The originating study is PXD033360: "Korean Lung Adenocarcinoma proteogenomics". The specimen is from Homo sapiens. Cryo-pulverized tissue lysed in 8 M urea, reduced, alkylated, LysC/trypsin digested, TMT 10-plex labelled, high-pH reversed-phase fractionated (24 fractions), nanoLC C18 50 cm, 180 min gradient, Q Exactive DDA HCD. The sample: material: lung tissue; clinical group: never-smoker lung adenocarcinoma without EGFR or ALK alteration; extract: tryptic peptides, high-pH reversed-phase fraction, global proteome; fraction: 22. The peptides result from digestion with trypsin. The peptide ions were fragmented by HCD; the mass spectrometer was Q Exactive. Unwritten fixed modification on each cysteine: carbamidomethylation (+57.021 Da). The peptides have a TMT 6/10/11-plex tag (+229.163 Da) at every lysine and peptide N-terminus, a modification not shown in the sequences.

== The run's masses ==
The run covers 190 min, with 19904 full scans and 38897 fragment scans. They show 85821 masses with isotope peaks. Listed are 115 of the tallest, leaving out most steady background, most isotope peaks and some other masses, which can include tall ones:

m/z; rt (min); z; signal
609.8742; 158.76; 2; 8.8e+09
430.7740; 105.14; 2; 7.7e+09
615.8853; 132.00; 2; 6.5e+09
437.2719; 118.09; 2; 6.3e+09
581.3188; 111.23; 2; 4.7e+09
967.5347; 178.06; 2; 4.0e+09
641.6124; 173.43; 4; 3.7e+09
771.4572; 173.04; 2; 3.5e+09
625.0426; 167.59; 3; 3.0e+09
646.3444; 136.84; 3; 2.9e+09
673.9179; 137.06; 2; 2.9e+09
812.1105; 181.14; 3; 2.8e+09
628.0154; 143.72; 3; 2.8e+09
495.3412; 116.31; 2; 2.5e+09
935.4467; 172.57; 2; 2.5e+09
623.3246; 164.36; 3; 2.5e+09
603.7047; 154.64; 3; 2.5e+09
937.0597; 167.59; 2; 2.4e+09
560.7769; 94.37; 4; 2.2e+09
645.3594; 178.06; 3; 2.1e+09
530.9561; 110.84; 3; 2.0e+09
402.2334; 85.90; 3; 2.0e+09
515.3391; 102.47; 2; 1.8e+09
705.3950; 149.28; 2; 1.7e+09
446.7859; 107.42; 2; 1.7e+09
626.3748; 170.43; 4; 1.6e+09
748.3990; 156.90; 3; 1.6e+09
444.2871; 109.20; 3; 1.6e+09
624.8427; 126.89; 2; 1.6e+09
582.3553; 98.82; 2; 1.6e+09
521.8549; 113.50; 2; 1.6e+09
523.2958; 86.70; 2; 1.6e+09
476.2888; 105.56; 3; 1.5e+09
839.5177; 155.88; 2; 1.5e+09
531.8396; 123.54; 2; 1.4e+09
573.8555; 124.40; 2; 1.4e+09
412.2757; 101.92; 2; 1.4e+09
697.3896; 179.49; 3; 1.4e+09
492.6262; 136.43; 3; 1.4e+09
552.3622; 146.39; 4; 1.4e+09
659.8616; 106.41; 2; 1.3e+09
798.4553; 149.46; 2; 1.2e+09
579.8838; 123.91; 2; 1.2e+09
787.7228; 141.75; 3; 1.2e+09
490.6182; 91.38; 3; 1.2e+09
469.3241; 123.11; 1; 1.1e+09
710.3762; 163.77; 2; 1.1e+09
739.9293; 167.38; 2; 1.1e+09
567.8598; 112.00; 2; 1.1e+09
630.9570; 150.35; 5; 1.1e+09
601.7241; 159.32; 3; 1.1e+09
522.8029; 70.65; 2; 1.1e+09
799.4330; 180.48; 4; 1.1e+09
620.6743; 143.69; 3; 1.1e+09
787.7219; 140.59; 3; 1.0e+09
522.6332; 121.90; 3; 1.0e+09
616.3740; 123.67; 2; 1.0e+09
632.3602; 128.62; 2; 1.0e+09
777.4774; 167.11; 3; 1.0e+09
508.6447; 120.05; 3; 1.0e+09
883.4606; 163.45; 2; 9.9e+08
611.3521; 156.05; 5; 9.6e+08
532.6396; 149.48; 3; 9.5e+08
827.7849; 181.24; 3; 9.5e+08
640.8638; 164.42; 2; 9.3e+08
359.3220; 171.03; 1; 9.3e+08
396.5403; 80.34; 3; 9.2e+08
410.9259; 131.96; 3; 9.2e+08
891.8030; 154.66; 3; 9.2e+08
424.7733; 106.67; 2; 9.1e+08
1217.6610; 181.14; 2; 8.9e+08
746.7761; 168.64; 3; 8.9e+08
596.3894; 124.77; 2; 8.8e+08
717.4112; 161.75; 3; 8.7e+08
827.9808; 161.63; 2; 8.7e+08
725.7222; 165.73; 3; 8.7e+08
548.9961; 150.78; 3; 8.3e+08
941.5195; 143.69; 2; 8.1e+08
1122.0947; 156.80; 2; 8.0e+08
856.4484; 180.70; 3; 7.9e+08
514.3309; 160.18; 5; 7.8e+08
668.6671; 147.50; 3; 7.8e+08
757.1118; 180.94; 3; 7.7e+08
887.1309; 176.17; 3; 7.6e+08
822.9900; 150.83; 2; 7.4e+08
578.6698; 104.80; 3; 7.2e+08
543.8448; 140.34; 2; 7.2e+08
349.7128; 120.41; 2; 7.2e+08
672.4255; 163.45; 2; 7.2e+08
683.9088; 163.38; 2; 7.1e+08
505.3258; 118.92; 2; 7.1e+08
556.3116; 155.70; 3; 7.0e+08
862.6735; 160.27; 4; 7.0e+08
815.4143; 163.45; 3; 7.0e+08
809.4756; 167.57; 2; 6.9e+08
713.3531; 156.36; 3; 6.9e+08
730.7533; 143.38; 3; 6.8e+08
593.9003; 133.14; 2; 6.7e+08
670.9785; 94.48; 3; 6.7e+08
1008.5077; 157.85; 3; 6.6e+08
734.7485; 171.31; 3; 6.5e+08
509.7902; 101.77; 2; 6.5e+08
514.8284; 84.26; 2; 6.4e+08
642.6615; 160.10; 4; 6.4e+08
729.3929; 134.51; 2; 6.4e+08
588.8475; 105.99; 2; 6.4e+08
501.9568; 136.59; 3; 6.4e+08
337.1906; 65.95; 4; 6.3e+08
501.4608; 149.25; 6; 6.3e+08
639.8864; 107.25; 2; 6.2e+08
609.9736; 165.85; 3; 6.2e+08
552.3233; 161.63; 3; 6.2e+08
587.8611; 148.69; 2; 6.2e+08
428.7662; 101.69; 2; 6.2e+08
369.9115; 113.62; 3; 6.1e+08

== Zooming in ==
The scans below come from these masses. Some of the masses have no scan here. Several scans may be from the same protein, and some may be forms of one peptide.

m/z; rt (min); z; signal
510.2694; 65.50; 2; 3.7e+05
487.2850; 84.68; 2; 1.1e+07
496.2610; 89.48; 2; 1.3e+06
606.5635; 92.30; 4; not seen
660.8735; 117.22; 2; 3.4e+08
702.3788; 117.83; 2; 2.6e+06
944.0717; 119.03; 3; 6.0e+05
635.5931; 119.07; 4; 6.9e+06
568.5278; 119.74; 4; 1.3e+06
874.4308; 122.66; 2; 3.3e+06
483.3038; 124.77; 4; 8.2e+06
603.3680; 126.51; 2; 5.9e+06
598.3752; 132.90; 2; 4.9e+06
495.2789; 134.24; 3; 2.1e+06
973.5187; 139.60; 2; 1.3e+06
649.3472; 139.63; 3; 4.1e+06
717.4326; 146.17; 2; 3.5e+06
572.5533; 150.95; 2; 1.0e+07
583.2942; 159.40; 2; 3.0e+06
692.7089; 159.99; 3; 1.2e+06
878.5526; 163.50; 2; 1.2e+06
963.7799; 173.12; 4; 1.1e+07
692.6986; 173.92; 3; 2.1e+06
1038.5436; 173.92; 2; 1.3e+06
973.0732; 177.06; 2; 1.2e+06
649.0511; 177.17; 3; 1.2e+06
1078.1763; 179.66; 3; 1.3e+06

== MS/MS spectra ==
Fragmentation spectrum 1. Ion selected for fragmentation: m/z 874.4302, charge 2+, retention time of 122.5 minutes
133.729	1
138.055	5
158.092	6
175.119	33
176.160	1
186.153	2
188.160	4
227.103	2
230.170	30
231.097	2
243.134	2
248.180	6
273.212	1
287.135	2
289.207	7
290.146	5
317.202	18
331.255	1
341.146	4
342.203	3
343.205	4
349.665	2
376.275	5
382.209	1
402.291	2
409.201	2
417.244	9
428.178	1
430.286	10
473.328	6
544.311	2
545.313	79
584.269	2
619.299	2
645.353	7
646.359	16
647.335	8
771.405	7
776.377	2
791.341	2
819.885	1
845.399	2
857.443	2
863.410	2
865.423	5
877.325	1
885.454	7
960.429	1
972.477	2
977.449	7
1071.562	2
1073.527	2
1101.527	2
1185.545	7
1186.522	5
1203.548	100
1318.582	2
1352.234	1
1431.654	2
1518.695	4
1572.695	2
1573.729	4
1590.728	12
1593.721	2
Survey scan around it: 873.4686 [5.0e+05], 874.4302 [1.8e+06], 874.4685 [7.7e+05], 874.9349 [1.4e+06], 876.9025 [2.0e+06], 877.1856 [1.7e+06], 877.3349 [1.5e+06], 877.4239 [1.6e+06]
Likeliest peptide: SLDPENSETELER
Confidence: very strong, 99%
Source protein: Shootin-1 (SHTN1, A0MZ66)
Peak identities:
  175.119 y1+
  417.244 y3+
  647.335 y5+
  776.377 y6+
  863.410 y7+
  977.449 y8+
  1203.548 y10+
  1318.582 y11+
  1431.654 y12+
  317.202 b1+
  430.286 b2+
  545.313 b3+
  771.405 b5+
  885.454 b6+
  972.477 b7+
  1101.527 b8+
  1573.729 b12+
  158.092 y1-NH3+
  287.135 y2-NH3+
  845.399 y7-H2O+
  960.429 y8-NH3+
  1186.522 y10-NH3+
  1185.545 b9-NH3+
  289.207 a1+
  402.291 a2+
  1073.527 a8+
  865.423 precursor-H2O++
  227.103 int PE
  231.097 int ET
  243.134 int EL
  341.146 int PEN
  428.178 int PENS
  230.170 tag ion

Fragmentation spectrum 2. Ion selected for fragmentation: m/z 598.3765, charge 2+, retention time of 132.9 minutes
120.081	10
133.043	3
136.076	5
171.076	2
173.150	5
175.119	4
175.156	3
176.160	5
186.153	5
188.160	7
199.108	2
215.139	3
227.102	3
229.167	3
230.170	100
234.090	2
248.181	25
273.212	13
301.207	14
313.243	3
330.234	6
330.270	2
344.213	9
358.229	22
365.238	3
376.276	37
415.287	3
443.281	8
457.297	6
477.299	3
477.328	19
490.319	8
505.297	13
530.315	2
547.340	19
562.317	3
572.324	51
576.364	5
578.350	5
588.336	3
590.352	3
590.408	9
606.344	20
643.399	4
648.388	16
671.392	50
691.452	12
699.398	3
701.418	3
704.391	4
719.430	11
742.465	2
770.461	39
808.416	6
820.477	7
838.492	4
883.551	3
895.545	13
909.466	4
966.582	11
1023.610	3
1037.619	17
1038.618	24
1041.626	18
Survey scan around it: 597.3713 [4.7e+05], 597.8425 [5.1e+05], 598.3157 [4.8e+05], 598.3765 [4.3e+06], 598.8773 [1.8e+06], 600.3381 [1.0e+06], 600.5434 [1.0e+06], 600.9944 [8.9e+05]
Likeliest peptide: AGFTITK
Confidence: very strong, 99%
Source protein: Nucleoside diphosphate kinase homolog 7 (NME7, Q9Y5B8)
Peak identities:
  376.276 y1+
  477.328 y2+
  590.408 y3+
  691.452 y4+
  895.545 y6+
  301.207 b1+
  358.229 b2+
  505.297 b3+
  606.344 b4+
  719.430 b5+
  820.477 b6+
  588.336 b4-H2O+
  701.418 b5-H2O+
  273.212 a1+
  330.234 a2+
  477.299 a3+
  578.350 a4+
  120.081 imm F
  230.170 tag ion

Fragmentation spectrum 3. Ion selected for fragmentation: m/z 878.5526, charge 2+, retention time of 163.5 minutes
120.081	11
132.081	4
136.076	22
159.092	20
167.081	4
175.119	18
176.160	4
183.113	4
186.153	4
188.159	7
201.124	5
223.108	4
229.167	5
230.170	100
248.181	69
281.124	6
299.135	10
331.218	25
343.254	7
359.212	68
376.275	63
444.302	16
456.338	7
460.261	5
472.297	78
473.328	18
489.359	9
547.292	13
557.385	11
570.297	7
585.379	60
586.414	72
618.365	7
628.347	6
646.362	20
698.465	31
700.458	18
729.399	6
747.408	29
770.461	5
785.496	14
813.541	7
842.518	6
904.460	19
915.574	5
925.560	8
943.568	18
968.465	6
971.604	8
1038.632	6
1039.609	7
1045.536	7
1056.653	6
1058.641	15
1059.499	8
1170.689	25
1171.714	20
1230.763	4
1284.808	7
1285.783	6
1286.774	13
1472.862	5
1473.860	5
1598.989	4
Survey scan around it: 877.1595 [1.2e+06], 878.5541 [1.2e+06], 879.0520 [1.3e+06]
Likeliest peptide: ELILSGTLNPIK
Confidence: very strong, 99%
Source protein: Protein prenyltransferase alpha subunit repeat-containing protein 1 (PTAR1, Q7Z6K3)
Peak identities:
  376.275 y1+
  489.359 y2+
  586.414 y3+
  700.458 y4+
  813.541 y5+
  971.604 y7+
  1058.641 y8+
  1171.714 y9+
  1284.808 y10+
  359.212 b1+
  472.297 b2+
  585.379 b3+
  698.465 b4+
  785.496 b5+
  842.518 b6+
  943.568 b7+
  1056.653 b8+
  1170.689 b9+
  925.560 b7-H2O+
  1038.632 b8-H2O+
  331.218 a1+
  444.302 a2+
  557.385 a3+
  915.574 a7+
  183.113 int LS-H2O
  201.124 int LS
  230.170 tag ion

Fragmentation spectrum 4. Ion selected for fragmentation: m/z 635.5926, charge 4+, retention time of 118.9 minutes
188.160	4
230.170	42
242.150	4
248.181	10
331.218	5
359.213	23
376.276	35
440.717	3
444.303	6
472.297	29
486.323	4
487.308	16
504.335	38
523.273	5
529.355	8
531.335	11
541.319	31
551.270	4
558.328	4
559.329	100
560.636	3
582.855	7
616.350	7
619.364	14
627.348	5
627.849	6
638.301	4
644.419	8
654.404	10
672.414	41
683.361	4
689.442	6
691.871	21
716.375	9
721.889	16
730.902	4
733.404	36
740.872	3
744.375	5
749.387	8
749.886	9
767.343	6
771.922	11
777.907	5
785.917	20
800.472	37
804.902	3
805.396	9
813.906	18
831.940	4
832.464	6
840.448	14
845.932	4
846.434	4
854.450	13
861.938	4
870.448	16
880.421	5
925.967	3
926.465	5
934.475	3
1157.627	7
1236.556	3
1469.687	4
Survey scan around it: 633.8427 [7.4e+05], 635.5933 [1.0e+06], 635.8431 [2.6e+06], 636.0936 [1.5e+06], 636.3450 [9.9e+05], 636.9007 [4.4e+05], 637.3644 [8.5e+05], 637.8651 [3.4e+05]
Likeliest peptide: ELSIQIEDERQHVNDQK
Confidence: very strong, 99%
Source protein: Cingulin (CGN, Q9P2M7)
Peak identities:
  376.276 y1+
  504.335 y2+
  619.364 y3+
  733.404 y4+
  627.348 y8++
  691.871 y9++
  749.387 y10++
  813.906 y11++
  870.448 y12++
  934.475 y13++
  359.213 b1+
  472.297 b2+
  559.329 b3+
  672.414 b4+
  800.472 b5+
  1157.627 b8+
  721.889 b10++
  785.917 b11++
  854.450 b12++
  486.323 y2-H2O+
  487.308 y2-NH3+
  716.375 y4-NH3+
  683.361 y9-NH3++
  740.872 y10-NH3++
  804.902 y11-H2O++
  805.396 y11-NH3++
  861.938 y12-NH3++
  925.967 y13-NH3++
  541.319 b3-H2O+
  654.404 b4-H2O+
  845.932 b12-NH3++
  331.218 a1+
  444.303 a2+
  531.335 a3+
  644.419 a4+
  242.150 int IQ
  551.270 int ERQH
  230.170 tag ion
  627.849 y8++ isotope
  749.886 y10++ isotope
  846.434 b12-NH3++ isotope
  926.465 y13-NH3++ isotope

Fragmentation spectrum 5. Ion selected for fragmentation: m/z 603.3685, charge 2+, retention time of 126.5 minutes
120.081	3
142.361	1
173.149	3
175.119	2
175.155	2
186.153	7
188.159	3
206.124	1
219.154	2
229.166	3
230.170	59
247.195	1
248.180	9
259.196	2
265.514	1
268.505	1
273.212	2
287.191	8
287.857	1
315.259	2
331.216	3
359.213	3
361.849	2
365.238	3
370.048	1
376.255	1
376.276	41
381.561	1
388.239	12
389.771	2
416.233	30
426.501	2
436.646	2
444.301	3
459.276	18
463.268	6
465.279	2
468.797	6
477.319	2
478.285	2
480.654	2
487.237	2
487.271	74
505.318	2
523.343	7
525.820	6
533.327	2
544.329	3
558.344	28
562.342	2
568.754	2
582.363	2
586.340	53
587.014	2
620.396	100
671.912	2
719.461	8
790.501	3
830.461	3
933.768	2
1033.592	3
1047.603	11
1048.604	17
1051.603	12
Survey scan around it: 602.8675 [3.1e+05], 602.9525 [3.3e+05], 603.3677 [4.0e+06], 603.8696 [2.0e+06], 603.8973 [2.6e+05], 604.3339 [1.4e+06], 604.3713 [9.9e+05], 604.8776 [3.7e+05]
Likeliest peptide: GEAVPFK
Confidence: very strong, 99%
Source protein: Plasma membrane calcium-transporting ATPase 4 (ATP2B4, P23634)
Peak identities:
  376.276 y1+
  523.343 y2+
  620.396 y3+
  719.461 y4+
  790.501 y5+
  287.191 b1+
  416.233 b2+
  487.271 b3+
  586.340 b4+
  830.461 b6+
  259.196 a1+
  388.239 a2+
  459.276 a3+
  558.344 a4+
  120.081 imm F
  230.170 tag ion

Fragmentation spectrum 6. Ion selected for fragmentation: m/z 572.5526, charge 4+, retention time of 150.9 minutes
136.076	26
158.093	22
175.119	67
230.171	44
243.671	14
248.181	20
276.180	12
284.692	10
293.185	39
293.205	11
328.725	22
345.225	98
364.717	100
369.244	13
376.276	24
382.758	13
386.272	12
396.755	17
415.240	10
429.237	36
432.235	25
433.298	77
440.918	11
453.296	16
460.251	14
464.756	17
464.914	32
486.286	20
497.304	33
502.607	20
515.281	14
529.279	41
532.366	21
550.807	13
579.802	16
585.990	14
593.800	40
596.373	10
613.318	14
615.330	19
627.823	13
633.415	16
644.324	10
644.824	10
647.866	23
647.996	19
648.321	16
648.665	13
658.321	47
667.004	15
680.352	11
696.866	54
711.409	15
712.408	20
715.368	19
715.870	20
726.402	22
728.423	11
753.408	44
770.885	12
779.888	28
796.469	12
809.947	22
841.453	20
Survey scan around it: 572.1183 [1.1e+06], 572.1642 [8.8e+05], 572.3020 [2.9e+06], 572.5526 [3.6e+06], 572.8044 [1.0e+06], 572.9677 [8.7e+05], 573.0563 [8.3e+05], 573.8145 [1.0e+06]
Likeliest peptide: RQVDEAEEEIERLDGLR isolated at M+1
Confidence: very strong, 99%
Source protein: Cingulin (CGN, Q9P2M7)
Peak identities:
  175.119 y1+
  345.225 y3+
  460.251 y4+
  486.286 y8++
  550.807 y9++
  615.330 y10++
  715.368 y12++
  779.888 y13++
  386.272 b1+
  728.423 b4+
  364.717 b4++
  429.237 b5++
  464.756 b6++
  529.279 b7++
  593.800 b8++
  658.321 b9++
  647.996 b14+++
  667.004 b15+++
  158.093 y1-NH3+
  712.408 y6-NH3+
  841.453 y7-NH3+
  497.304 b2-NH3+
  596.373 b3-NH3+
  230.171 tag ion
  715.870 y12++ isotope

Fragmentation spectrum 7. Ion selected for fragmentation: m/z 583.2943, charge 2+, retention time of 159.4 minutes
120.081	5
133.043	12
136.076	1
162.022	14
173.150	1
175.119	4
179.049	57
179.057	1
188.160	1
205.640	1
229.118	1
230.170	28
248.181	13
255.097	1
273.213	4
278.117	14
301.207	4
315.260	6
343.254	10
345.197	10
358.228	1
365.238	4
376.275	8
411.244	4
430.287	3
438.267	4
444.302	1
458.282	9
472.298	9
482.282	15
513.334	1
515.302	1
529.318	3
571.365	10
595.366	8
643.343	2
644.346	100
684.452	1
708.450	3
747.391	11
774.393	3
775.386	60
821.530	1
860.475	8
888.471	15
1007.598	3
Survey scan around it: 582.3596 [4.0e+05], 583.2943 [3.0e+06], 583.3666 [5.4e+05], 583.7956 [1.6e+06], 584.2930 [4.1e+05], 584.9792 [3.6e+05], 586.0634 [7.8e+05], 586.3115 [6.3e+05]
Likeliest peptide: IEGDMIVC
Confidence: very strong, 99%
Source protein: Large ribosomal subunit protein uL18 (RPL5, P46777)
Peak identities:
  179.049 y1+
  278.117 y2+
  343.254 b1+
  472.298 b2+
  529.318 b3+
  644.346 b4+
  775.386 b5+
  888.471 b6+
  315.260 a1+
  444.302 a2+
  747.391 a5+
  860.475 a6+
  133.043 imm C(cam)
  230.170 tag ion

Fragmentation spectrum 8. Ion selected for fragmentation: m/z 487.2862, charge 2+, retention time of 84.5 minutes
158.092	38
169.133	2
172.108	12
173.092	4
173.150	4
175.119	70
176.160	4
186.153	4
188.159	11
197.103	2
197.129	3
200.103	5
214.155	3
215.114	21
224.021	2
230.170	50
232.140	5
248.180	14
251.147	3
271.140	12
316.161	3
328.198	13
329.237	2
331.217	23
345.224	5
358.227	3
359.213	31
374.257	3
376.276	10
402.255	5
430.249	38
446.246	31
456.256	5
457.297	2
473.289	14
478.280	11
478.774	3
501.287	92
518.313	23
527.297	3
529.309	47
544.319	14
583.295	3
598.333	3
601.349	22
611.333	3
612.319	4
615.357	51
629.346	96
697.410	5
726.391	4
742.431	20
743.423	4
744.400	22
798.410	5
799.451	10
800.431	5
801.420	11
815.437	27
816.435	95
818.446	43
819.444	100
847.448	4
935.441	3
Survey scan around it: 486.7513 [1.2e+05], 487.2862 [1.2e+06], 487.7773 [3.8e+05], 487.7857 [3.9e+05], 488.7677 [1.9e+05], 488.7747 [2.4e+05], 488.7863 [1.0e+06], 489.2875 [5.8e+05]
Likeliest peptide: EAAQLGR
Confidence: very strong, 99%
Source protein: Thioredoxin reductase 2, mitochondrial (TXNRD2, Q9NNW7)
Peak identities:
  175.119 y1+
  232.140 y2+
  345.224 y3+
  544.319 y5+
  615.357 y6+
  359.213 b1+
  430.249 b2+
  501.287 b3+
  629.346 b4+
  742.431 b5+
  799.451 b6+
  158.092 y1-NH3+
  215.114 y2-NH3+
  328.198 y3-NH3+
  456.256 y4-NH3+
  527.297 y5-NH3+
  598.333 y6-NH3+
  611.333 b4-H2O+
  612.319 b4-NH3+
  331.217 a1+
  402.255 a2+
  601.349 a4+
  478.280 precursor-H2O++
  478.774 precursor-NH3++
  172.108 int AQ-CO
  200.103 int AQ
  271.140 int AAQ
  230.170 tag ion

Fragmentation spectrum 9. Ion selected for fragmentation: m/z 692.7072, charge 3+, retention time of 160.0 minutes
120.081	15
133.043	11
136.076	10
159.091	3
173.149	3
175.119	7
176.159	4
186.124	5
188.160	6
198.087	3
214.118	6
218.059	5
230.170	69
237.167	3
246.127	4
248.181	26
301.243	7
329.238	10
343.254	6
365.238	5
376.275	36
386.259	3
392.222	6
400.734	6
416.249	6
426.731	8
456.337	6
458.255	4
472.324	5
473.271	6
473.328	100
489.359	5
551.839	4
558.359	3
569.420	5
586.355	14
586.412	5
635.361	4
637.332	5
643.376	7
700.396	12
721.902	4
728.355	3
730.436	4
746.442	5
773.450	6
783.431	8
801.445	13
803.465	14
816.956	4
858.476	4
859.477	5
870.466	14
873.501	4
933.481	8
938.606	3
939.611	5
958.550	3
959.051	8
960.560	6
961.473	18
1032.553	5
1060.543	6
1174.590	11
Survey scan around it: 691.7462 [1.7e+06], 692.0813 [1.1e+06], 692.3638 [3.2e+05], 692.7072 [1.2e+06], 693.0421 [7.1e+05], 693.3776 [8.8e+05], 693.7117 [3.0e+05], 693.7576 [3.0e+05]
Likeliest peptide: WGLGGTCVNVGCIPK
Confidence: very strong, 99%
Source protein: Thioredoxin reductase 2, mitochondrial (TXNRD2, Q9NNW7) (or a close relative)
Peak identities:
  376.275 y1+
  473.328 y2+
  237.167 y2++
  586.412 y3+
  746.442 y4+
  803.465 y5+
  416.249 b1+
  473.271 b2+
  586.355 b3+
  643.376 b4+
  700.396 b5+
  801.445 b6+
  961.473 b7+
  1060.543 b8+
  1174.590 b9+
  783.431 b6-H2O+
  558.359 a3+
  773.450 a6+
  933.481 a7+
  1032.553 a8+
  186.124 int VN-CO
  214.118 int VN
  218.059 int GC
  133.043 imm C(cam)
  159.091 imm W
  230.170 tag ion

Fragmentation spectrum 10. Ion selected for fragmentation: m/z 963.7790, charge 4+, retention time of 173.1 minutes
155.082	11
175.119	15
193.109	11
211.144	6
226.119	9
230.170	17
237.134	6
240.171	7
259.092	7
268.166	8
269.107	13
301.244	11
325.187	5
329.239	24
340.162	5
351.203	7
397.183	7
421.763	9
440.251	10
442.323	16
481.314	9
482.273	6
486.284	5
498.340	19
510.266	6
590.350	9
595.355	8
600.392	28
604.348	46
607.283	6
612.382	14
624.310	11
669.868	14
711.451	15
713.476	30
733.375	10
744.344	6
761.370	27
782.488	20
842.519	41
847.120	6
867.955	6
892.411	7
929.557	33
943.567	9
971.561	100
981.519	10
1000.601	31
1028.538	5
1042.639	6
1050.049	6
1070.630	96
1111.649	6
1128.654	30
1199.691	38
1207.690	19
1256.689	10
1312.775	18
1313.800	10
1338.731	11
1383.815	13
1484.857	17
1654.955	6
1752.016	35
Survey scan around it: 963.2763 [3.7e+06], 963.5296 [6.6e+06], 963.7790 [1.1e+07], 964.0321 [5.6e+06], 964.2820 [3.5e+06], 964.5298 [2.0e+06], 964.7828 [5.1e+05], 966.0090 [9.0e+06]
Likeliest peptide: VIGTLEEVHMPQNGINHPGITALAQAFAVNPLLR isolated at M+2
Confidence: very strong, 98%
Source protein: Ran GTPase-activating protein 1 (RANGAP1, P46060)
Peak identities:
  175.119 y1+
  498.340 y4+
  612.382 y5+
  711.451 y6+
  782.488 y7+
  929.557 y8+
  1000.601 y9+
  1128.654 y10+
  1199.691 y11+
  1312.775 y12+
  1383.815 y13+
  1484.857 y14+
  1654.955 y16+
  1752.016 y17+
  1256.689 y24++
  329.239 b1+
  442.323 b2+
  600.392 b4+
  713.476 b5+
  842.519 b6+
  971.561 b7+
  1070.630 b8+
  1207.690 b9+
  604.348 b9++
  1338.731 b10+
  669.868 b10++
  867.955 b14++
  981.519 b16++
  1050.049 b17++
  481.314 y4-NH3+
  595.355 y5-NH3+
  301.244 a1+
  943.567 a7+
  1042.639 a8+
  155.082 int PG
  211.144 int PL
  226.119 int PQ
  237.134 int VH
  259.092 int EE
  268.166 int PGI
  269.107 int HM
  325.187 int NPL
  340.162 int PQN
  397.183 int PQNG
  440.251 int PGITA
  510.266 int PQNGI
  624.310 int PQNGIN
  230.170 tag ion

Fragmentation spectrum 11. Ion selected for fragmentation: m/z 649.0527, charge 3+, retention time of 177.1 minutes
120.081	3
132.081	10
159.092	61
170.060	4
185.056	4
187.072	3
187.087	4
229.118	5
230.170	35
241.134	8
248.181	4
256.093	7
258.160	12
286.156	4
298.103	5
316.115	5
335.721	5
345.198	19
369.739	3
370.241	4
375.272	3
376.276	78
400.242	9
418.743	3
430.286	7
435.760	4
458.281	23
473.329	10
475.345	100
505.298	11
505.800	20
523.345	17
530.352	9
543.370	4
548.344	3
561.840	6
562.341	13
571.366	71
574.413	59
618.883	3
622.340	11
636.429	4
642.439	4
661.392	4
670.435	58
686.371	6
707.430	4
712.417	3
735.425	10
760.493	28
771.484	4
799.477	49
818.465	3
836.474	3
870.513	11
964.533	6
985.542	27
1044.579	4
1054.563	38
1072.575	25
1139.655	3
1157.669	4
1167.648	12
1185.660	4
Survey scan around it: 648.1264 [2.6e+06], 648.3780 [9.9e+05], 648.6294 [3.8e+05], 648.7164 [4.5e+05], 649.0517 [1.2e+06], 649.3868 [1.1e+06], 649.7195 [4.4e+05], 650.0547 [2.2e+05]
Likeliest peptide: DILVEADSLWVVK
Confidence: very strong, 99%
Source protein: Serine/threonine-protein kinase 38 (STK38, Q15208)
Peak identities:
  376.276 y1+
  475.345 y2+
  574.413 y3+
  760.493 y4+
  345.198 b1+
  458.281 b2+
  571.366 b3+
  670.435 b4+
  799.477 b5+
  870.513 b6+
  985.542 b7+
  1072.575 b8+
  1185.660 b9+
  1054.563 b8-H2O+
  1167.648 b9-H2O+
  430.286 a2+
  543.370 a3+
  642.439 a4+
  771.484 a5+
  1044.579 a8+
  1157.669 a9+
  187.072 int AD
  229.118 int VE
  258.160 int WV-CO
  286.156 int WV
  298.103 int EAD-H2O
  316.115 int EAD
  159.092 imm W
  230.170 tag ion

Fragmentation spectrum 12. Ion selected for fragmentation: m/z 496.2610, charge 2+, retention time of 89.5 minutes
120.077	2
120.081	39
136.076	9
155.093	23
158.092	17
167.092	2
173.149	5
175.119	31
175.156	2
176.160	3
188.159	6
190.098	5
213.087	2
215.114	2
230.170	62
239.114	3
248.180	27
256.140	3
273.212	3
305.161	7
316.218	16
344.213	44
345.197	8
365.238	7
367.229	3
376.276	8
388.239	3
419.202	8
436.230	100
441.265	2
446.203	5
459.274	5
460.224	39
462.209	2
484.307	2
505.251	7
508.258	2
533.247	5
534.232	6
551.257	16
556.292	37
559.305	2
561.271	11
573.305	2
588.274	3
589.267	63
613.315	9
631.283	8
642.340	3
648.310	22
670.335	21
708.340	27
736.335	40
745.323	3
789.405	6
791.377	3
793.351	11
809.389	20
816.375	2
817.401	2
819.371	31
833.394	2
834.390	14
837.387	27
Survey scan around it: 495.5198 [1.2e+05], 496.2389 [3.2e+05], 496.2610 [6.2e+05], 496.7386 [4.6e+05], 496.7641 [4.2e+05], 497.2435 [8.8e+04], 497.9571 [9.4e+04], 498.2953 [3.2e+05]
Likeliest peptide: NPN[+0.9840]GGFR
Confidence: very strong, 99%
Source protein: Plasma membrane calcium-transporting ATPase 4 (ATP2B4, P23634)
Peak identities:
  175.119 y1+
  436.230 y4+
  551.257 y5+
  648.310 y6+
  344.213 b1+
  441.265 b2+
  556.292 b3+
  613.315 b4+
  670.335 b5+
  817.401 b6+
  158.092 y1-NH3+
  305.161 y2-NH3+
  419.202 y4-NH3+
  534.232 y5-NH3+
  631.283 y6-NH3+
  316.218 a1+
  642.340 a5+
  789.405 a6+
  213.087 int PN[+0.9840]
  120.081 imm F
  230.170 tag ion

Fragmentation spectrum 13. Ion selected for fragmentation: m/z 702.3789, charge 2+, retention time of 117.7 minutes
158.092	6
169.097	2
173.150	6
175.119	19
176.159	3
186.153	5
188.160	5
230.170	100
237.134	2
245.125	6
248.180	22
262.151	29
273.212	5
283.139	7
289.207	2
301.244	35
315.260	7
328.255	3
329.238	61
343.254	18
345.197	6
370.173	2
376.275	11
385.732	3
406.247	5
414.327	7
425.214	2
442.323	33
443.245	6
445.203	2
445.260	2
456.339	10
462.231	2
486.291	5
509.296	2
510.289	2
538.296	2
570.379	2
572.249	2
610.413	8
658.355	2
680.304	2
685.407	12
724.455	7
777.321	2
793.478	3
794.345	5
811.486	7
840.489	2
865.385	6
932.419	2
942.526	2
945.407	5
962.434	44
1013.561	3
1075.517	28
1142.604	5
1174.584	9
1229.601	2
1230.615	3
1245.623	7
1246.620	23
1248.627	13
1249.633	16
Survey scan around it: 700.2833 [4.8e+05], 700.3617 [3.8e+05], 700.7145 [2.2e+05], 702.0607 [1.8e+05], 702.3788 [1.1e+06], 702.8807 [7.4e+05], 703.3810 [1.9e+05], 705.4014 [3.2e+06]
Likeliest peptide: VLPANSMAESR
Confidence: very strong, 99%
Source protein: Plasma membrane calcium-transporting ATPase 4 (ATP2B4, P23634)
Peak identities:
  175.119 y1+
  262.151 y2+
  462.231 y4+
  680.304 y6+
  794.345 y7+
  865.385 y8+
  962.434 y9+
  1075.517 y10+
  329.238 b1+
  442.323 b2+
  610.413 b4+
  724.455 b5+
  811.486 b6+
  942.526 b7+
  1013.561 b8+
  1142.604 b9+
  158.092 y1-NH3+
  245.125 y2-NH3+
  445.203 y4-NH3+
  777.321 y7-NH3+
  945.407 y9-NH3+
  793.478 b6-H2O+
  301.244 a1+
  414.327 a2+
  169.097 int PA
  283.139 int PAN
  370.173 int PANS
  572.249 int PANSMA
  230.170 tag ion

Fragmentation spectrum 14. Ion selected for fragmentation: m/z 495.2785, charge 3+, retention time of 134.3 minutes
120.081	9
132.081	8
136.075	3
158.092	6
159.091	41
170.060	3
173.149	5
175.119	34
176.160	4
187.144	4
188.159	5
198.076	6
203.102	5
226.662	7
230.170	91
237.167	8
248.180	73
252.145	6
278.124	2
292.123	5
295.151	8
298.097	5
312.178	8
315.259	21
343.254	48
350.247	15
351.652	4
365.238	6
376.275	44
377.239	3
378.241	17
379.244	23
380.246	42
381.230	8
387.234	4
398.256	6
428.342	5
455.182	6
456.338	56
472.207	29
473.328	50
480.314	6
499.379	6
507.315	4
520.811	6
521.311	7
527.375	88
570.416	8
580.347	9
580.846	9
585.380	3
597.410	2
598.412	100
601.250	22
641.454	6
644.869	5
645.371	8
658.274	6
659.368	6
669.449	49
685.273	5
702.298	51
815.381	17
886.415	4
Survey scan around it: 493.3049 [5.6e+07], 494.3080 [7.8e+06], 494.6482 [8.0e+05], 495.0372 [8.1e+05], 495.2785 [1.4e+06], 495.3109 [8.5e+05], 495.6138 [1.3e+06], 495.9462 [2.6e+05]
Likeliest peptide: ILAAALTECHR
Confidence: very strong, 99%
Source protein: Ran GTPase-activating protein 1 (RANGAP1, P46060)
Peak identities:
  175.119 y1+
  312.178 y2+
  472.207 y3+
  601.250 y4+
  702.298 y5+
  351.652 y5++
  815.381 y6+
  886.415 y7+
  343.254 b1+
  456.338 b2+
  527.375 b3+
  598.412 b4+
  669.449 b5+
  158.092 y1-NH3+
  295.151 y2-NH3+
  455.182 y3-NH3+
  292.123 y4-H2O++
  685.273 y5-NH3+
  315.259 a1+
  428.342 a2+
  499.379 a3+
  570.416 a4+
  641.454 a5+
  298.097 int CH
  230.170 tag ion

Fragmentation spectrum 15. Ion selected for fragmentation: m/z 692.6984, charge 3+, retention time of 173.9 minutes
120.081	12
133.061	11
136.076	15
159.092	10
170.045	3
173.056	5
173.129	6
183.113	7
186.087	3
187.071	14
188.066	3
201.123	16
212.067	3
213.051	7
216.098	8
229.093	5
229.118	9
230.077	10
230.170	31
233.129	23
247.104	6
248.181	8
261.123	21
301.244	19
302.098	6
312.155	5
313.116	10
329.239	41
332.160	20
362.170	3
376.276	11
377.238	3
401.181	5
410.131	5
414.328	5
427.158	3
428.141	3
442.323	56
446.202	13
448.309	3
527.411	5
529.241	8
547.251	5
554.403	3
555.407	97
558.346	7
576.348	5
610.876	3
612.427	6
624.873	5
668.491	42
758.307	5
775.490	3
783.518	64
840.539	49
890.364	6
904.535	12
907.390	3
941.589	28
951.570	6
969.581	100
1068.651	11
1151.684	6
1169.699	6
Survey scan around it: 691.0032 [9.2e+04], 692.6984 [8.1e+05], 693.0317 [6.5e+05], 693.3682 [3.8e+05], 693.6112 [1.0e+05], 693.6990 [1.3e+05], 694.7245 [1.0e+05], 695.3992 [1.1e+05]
Likeliest peptide: VLLLDGEVTPYANTNNN
Confidence: very strong, 99%
Source protein: Plasma membrane calcium-transporting ATPase 4 (ATP2B4, P23634)
Peak identities:
  133.061 y1+
  247.104 y2+
  907.390 y8+
  329.239 b1+
  442.323 b2+
  555.407 b3+
  668.491 b4+
  783.518 b5+
  840.539 b6+
  969.581 b7+
  1068.651 b8+
  1169.699 b9+
  229.093 y2-H2O+
  230.077 y2-NH3+
  890.364 y8-NH3+
  951.570 b7-H2O+
  1151.684 b9-H2O+
  301.244 a1+
  414.328 a2+
  527.411 a3+
  941.589 a7+
  173.056 int DG
  173.129 int VT-CO
  183.113 int VT-H2O
  186.087 int AN
  187.071 int GE
  201.123 int VT
  216.098 int NT
  229.118 int LD
  233.129 int PY-CO
  261.123 int PY
  302.098 int DGE
  332.160 int PYA
  362.170 int TPY
  446.202 int PYAN
  547.251 int PYANT
  136.076 imm Y
  230.170 tag ion

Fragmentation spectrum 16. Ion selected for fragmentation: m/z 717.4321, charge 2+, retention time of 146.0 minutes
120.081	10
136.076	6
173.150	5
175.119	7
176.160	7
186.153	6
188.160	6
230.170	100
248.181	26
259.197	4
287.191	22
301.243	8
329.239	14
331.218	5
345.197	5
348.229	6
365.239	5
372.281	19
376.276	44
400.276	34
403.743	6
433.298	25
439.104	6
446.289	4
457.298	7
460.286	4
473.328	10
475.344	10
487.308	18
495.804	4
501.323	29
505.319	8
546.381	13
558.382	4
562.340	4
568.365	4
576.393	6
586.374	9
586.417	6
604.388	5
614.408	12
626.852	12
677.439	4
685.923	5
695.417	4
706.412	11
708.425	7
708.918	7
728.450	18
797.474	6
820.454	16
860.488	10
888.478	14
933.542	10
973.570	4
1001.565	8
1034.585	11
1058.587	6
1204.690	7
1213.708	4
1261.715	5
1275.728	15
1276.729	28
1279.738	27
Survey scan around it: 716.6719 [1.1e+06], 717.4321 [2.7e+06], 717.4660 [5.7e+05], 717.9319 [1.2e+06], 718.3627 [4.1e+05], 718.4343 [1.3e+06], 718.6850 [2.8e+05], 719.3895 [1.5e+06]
Likeliest peptide: GLTLNCLGK
Confidence: very strong, 99%
Source protein: N-alpha-acetyltransferase 15, NatA auxiliary subunit (NAA15, Q9BXJ9) (or a close relative)
Peak identities:
  376.276 y1+
  433.298 y2+
  546.381 y3+
  706.412 y4+
  820.454 y5+
  933.542 y6+
  1034.585 y7+
  287.191 b1+
  400.276 b2+
  501.323 b3+
  614.408 b4+
  728.450 b5+
  888.478 b6+
  1001.565 b7+
  1058.587 b8+
  345.197 y4-NH3++
  259.197 a1+
  372.281 a2+
  473.328 a3+
  860.488 a6+
  973.570 a7+
  708.425 precursor-H2O++
  708.918 precursor-NH3++
  230.170 tag ion

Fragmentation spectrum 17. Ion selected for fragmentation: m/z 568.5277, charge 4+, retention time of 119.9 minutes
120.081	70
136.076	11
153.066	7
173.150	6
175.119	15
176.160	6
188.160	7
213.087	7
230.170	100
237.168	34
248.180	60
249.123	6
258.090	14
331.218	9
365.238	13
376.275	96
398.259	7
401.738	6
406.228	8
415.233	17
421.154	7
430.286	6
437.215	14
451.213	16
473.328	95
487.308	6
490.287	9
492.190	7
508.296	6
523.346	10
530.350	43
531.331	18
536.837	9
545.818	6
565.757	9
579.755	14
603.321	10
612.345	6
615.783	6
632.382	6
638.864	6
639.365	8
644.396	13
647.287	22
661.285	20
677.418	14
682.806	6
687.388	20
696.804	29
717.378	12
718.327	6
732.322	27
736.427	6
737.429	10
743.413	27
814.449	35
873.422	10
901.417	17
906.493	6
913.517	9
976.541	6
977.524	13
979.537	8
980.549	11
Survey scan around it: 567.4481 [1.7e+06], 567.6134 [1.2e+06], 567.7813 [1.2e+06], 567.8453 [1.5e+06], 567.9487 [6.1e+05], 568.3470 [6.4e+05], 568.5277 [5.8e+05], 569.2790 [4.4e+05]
Likeliest peptide: PYCNHPCYAAMFGPK
Confidence: very strong, 99%
Source protein: Cysteine-rich protein 1 (CRIP1, P50238)
Peak identities:
  376.275 y1+
  473.328 y2+
  237.168 y2++
  530.350 y3+
  677.418 y4+
  490.287 b2+
  901.417 b5+
  451.213 b5++
  579.755 b7++
  661.285 b8++
  696.804 b9++
  732.322 b10++
  873.422 a5+
  258.090 int PC
  421.154 int PCY
  492.190 int PCYA
  120.081 imm F
  136.076 imm Y
  230.170 tag ion

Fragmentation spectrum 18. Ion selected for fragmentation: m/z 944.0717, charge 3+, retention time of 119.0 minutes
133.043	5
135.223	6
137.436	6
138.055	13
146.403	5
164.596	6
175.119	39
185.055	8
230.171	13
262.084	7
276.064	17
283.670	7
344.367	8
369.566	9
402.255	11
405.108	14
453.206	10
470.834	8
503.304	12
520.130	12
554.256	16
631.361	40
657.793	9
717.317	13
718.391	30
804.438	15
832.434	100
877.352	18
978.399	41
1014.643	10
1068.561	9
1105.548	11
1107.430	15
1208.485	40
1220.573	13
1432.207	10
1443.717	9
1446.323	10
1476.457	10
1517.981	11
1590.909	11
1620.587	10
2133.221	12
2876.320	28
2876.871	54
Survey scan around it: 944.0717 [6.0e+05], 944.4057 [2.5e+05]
Likeliest peptide: TATQSNICDEDSATETCYTYDR
Confidence: very strong, 99%
Source protein: Immunoglobulin J chain (JCHAIN, P01591)
Peak identities:
  175.119 y1+
  453.206 y3+
  554.256 y4+
  717.317 y5+
  877.352 y6+
  978.399 y7+
  1107.430 y8+
  1208.485 y9+
  402.255 b2+
  503.304 b3+
  631.361 b4+
  718.391 b5+
  832.434 b6+
  1105.548 b8+
  1220.573 b9+
  804.438 a6+
  262.084 int TC
  276.064 int CD
  405.108 int CDE
  520.130 int CDED
  133.043 imm C(cam)
  230.171 tag ion

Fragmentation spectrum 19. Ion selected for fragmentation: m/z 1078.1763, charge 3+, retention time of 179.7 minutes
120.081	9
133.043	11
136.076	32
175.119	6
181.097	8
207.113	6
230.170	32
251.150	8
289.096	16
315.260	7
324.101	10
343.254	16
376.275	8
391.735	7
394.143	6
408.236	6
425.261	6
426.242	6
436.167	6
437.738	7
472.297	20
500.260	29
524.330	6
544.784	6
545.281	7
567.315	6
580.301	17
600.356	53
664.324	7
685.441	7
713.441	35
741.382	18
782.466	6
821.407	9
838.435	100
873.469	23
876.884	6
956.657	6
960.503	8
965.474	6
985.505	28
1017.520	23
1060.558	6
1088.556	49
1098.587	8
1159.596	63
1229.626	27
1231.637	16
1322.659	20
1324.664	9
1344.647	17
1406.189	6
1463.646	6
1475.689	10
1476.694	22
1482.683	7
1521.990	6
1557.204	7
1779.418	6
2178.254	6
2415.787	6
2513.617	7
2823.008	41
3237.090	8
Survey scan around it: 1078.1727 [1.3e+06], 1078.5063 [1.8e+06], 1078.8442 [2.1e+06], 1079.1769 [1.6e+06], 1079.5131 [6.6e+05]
Likeliest peptide: IEQLCSGAAYCQFMDMLFPGCVHLR
Confidence: very strong, 99%
Source protein: Microtubule-associated protein RP/EB family member 3 (MAPRE3, Q9UPY8)
Peak identities:
  175.119 y1+
  425.261 y3+
  524.330 y4+
  741.382 y6+
  838.435 y7+
  985.505 y8+
  1098.587 y9+
  1229.626 y10+
  1344.647 y11+
  1475.689 y12+
  343.254 b1+
  472.297 b2+
  600.356 b3+
  713.441 b4+
  873.469 b5+
  960.503 b6+
  1017.520 b7+
  1088.556 b8+
  1159.596 b9+
  1322.659 b10+
  1482.683 b11+
  408.236 y3-NH3+
  821.407 y7-NH3+
  664.324 y11-NH3++
  315.260 a1+
  685.441 a4+
  1060.558 a8+
  251.150 int HL
  289.096 int CQ
  324.101 int YC
  394.143 int FMD
  436.167 int CQF
  120.081 imm F
  133.043 imm C(cam)
  136.076 imm Y
  230.170 tag ion

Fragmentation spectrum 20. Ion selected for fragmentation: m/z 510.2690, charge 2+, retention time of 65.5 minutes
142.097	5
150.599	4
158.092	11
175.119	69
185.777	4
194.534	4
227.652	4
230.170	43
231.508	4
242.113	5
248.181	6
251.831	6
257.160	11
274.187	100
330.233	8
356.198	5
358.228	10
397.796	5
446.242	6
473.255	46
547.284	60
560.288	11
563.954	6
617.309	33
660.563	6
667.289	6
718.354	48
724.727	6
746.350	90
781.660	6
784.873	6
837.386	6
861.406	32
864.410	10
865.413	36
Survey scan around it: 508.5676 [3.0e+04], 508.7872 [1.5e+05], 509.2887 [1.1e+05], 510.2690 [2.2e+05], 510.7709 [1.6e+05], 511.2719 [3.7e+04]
Likeliest peptide: QDSGEVR
Confidence: very strong, 99%
Source protein: Eukaryotic translation initiation factor 5A-1 (EIF5A, P63241)
Peak identities:
  175.119 y1+
  274.187 y2+
  547.284 y5+
  358.228 b1+
  473.255 b2+
  560.288 b3+
  617.309 b4+
  746.350 b5+
  158.092 y1-NH3+
  257.160 y2-NH3+
  330.233 a1+
  718.354 a5+
  230.170 tag ion

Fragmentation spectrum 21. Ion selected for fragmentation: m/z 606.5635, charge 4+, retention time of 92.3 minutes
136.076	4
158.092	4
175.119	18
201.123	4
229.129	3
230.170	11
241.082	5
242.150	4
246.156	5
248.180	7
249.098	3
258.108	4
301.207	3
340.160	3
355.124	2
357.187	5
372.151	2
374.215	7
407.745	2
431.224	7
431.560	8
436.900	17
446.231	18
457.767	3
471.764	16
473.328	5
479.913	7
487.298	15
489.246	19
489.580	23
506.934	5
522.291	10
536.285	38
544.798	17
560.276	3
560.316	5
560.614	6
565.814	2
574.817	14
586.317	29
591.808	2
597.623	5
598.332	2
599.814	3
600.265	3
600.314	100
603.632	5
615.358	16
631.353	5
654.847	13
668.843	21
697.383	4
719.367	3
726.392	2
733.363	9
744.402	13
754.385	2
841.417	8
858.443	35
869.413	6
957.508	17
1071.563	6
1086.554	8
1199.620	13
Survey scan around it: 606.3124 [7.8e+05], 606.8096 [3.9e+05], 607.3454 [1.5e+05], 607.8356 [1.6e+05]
Likeliest peptide: AQREVEEQHEVNEQLQAR isolated at M+1
Confidence: very strong, 99%
Source protein: Cingulin (CGN, Q9P2M7)
Peak identities:
  175.119 y1+
  246.156 y2+
  374.215 y3+
  487.298 y4+
  615.358 y5+
  744.402 y6+
  858.443 y7+
  957.508 y8+
  1086.554 y9+
  301.207 b1+
  471.764 b6++
  1071.563 b7+
  536.285 b7++
  1199.620 b8+
  600.314 b8++
  668.843 b9++
  446.231 b9+++
  733.363 b10++
  489.246 b10+++
  158.092 y1-NH3+
  229.129 y2-NH3+
  357.187 y3-NH3+
  598.332 y5-NH3+
  726.392 y6-H2O+
  841.417 y7-NH3+
  697.383 b4-NH3+
  242.150 int QL
  258.108 int EQ
  372.151 int NEQ
  230.170 tag ion
  489.580 b10+++ isotope

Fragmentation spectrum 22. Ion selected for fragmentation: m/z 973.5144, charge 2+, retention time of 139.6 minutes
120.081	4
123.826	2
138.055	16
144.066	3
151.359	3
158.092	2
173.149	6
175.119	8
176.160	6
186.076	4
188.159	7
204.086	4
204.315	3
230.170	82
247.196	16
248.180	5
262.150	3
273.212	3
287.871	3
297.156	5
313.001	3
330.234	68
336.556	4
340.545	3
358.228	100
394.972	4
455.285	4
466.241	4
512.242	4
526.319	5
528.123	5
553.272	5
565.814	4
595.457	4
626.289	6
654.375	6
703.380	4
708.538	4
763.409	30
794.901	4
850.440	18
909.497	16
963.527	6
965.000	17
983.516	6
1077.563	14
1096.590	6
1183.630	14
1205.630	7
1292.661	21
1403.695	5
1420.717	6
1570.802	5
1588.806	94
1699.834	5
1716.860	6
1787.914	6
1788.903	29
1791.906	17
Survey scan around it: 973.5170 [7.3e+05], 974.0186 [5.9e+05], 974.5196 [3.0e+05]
Likeliest peptide: QPAQSQNLSPLSGFSR
Confidence: very strong, 99%
Source protein: Cingulin (CGN, Q9P2M7)
Peak identities:
  175.119 y1+
  262.150 y2+
  466.241 y4+
  553.272 y5+
  763.409 y7+
  850.440 y8+
  963.527 y9+
  1077.563 y10+
  1205.630 y11+
  1292.661 y12+
  1420.717 y13+
  1588.806 y15+
  794.901 y15++
  358.228 b1+
  455.285 b2+
  526.319 b3+
  654.375 b4+
  983.516 b7+
  1096.590 b8+
  1183.630 b9+
  158.092 y1-NH3+
  1403.695 y13-NH3+
  1570.802 y15-H2O+
  330.234 a1+
  965.000 precursor-NH3++
  297.156 int PAQ
  512.242 int PAQSQ
  626.289 int PAQSQN
  120.081 imm F
  230.170 tag ion

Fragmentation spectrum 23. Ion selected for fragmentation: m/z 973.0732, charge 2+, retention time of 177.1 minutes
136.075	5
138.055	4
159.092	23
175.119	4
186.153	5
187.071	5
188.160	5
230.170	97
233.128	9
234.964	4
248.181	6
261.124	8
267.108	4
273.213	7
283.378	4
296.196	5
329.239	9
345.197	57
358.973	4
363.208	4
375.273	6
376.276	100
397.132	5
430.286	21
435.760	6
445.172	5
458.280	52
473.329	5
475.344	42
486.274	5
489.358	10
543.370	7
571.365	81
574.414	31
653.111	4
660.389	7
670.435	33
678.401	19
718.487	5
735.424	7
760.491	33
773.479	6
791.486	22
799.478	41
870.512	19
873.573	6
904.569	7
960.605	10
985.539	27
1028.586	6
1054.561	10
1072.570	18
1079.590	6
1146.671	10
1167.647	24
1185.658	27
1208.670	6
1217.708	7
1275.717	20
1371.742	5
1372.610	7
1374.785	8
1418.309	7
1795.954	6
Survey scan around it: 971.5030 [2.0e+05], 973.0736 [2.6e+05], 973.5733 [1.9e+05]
Same neutral mass as scan 11, in a different charge state and at about the same time. Shared peaks include scan 11's b6+, b7+, b8+, b9+, y1+, y2+, y3+ and y4+.
Likeliest peptide: DILVEADSLWVVK
Confidence: very strong, 99%
Source protein: Serine/threonine-protein kinase 38 (STK38, Q15208)
Peak identities:
  376.276 y1+
  475.344 y2+
  574.414 y3+
  760.491 y4+
  873.573 y5+
  960.605 y6+
  1146.671 y8+
  1275.717 y9+
  1374.785 y10+
  345.197 b1+
  458.280 b2+
  571.365 b3+
  670.435 b4+
  799.478 b5+
  870.512 b6+
  985.539 b7+
  1072.570 b8+
  1185.658 b9+
  1371.742 b10+
  735.424 y11-H2O++
  1054.561 b8-H2O+
  1167.647 b9-H2O+
  430.286 a2+
  543.370 a3+
  187.071 int AD
  486.274 int SLWV
  159.092 imm W
  230.170 tag ion

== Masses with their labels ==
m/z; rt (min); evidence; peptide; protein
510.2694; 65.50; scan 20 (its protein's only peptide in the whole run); QDSGEVR; EIF5A (rests on one peptide)
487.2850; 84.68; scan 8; EAAQLGR; TXNRD2
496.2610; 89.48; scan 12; NPN[+0.9840]GGFR; ATP2B4
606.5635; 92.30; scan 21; AQREVEEQHEVNEQLQAR isolated at M+1; CGN
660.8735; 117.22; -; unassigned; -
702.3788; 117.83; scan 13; VLPANSMAESR; ATP2B4
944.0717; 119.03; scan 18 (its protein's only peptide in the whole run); TATQSNICDEDSATETCYTYDR; JCHAIN (rests on one peptide)
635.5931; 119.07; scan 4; ELSIQIEDERQHVNDQK; CGN
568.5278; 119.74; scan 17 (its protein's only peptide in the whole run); PYCNHPCYAAMFGPK; CRIP1 (rests on one peptide)
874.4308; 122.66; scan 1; SLDPENSETELER; SHTN1
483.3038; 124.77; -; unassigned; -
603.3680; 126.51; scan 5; GEAVPFK; ATP2B4
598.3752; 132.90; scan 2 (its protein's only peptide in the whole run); AGFTITK; NME7 (rests on one peptide)
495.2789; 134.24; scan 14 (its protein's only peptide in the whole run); ILAAALTECHR; RANGAP1 (rests on one peptide)
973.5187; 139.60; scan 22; QPAQSQNLSPLSGFSR; CGN
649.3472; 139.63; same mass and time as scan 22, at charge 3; QPAQSQNLSPLSGFSR; CGN
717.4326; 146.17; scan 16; GLTLNCLGK; NAA15 (or a close relative)
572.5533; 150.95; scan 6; RQVDEAEEEIERLDGLR isolated at M+1; CGN
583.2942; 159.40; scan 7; IEGDMIVC; RPL5
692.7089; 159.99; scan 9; WGLGGTCVNVGCIPK; TXNRD2 (or a close relative)
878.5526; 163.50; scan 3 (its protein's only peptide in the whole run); ELILSGTLNPIK; PTAR1 (rests on one peptide)
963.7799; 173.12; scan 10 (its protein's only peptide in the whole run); VIGTLEEVHMPQNGINHPGITALAQAFAVNPLLR isolated at M+2; RANGAP1 (rests on one peptide)
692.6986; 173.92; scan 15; VLLLDGEVTPYANTNNN; ATP2B4
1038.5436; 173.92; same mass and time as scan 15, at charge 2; VLLLDGEVTPYANTNNN; ATP2B4
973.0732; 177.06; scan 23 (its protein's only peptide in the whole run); DILVEADSLWVVK; STK38 (rests on one peptide)
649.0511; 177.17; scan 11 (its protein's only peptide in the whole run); DILVEADSLWVVK; STK38 (rests on one peptide)
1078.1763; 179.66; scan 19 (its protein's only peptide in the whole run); IEQLCSGAAYCQFMDMLFPGCVHLR; MAPRE3 (rests on one peptide)

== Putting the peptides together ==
- Scans 4, 6, 21 and 22: 4 peptides of Cingulin (CGN, Q9P2M7). These scans cover residues 250-265, 1084-1100, 1112-1128 and 1131-1148 of its 1203 residues.
- Scans 5, 12, 13 and 15: 4 peptides of Plasma membrane calcium-transporting ATPase 4 (ATP2B4, P23634). These scans cover residues 8-18, 581-587, 609-615 and 1202-1218 of its 1241 residues.
- Scans 8 and 9: 2 peptides of Thioredoxin reductase 2, mitochondrial (TXNRD2, Q9NNW7). These scans cover residues 57-63 and 80-94 of its 524 residues. 1 of the peptides could also come from a close relative.
- Scans 10 and 14: 2 peptides of Ran GTPase-activating protein 1 (RANGAP1, P46060). These scans cover residues 161-171 and 206-239 of its 587 residues.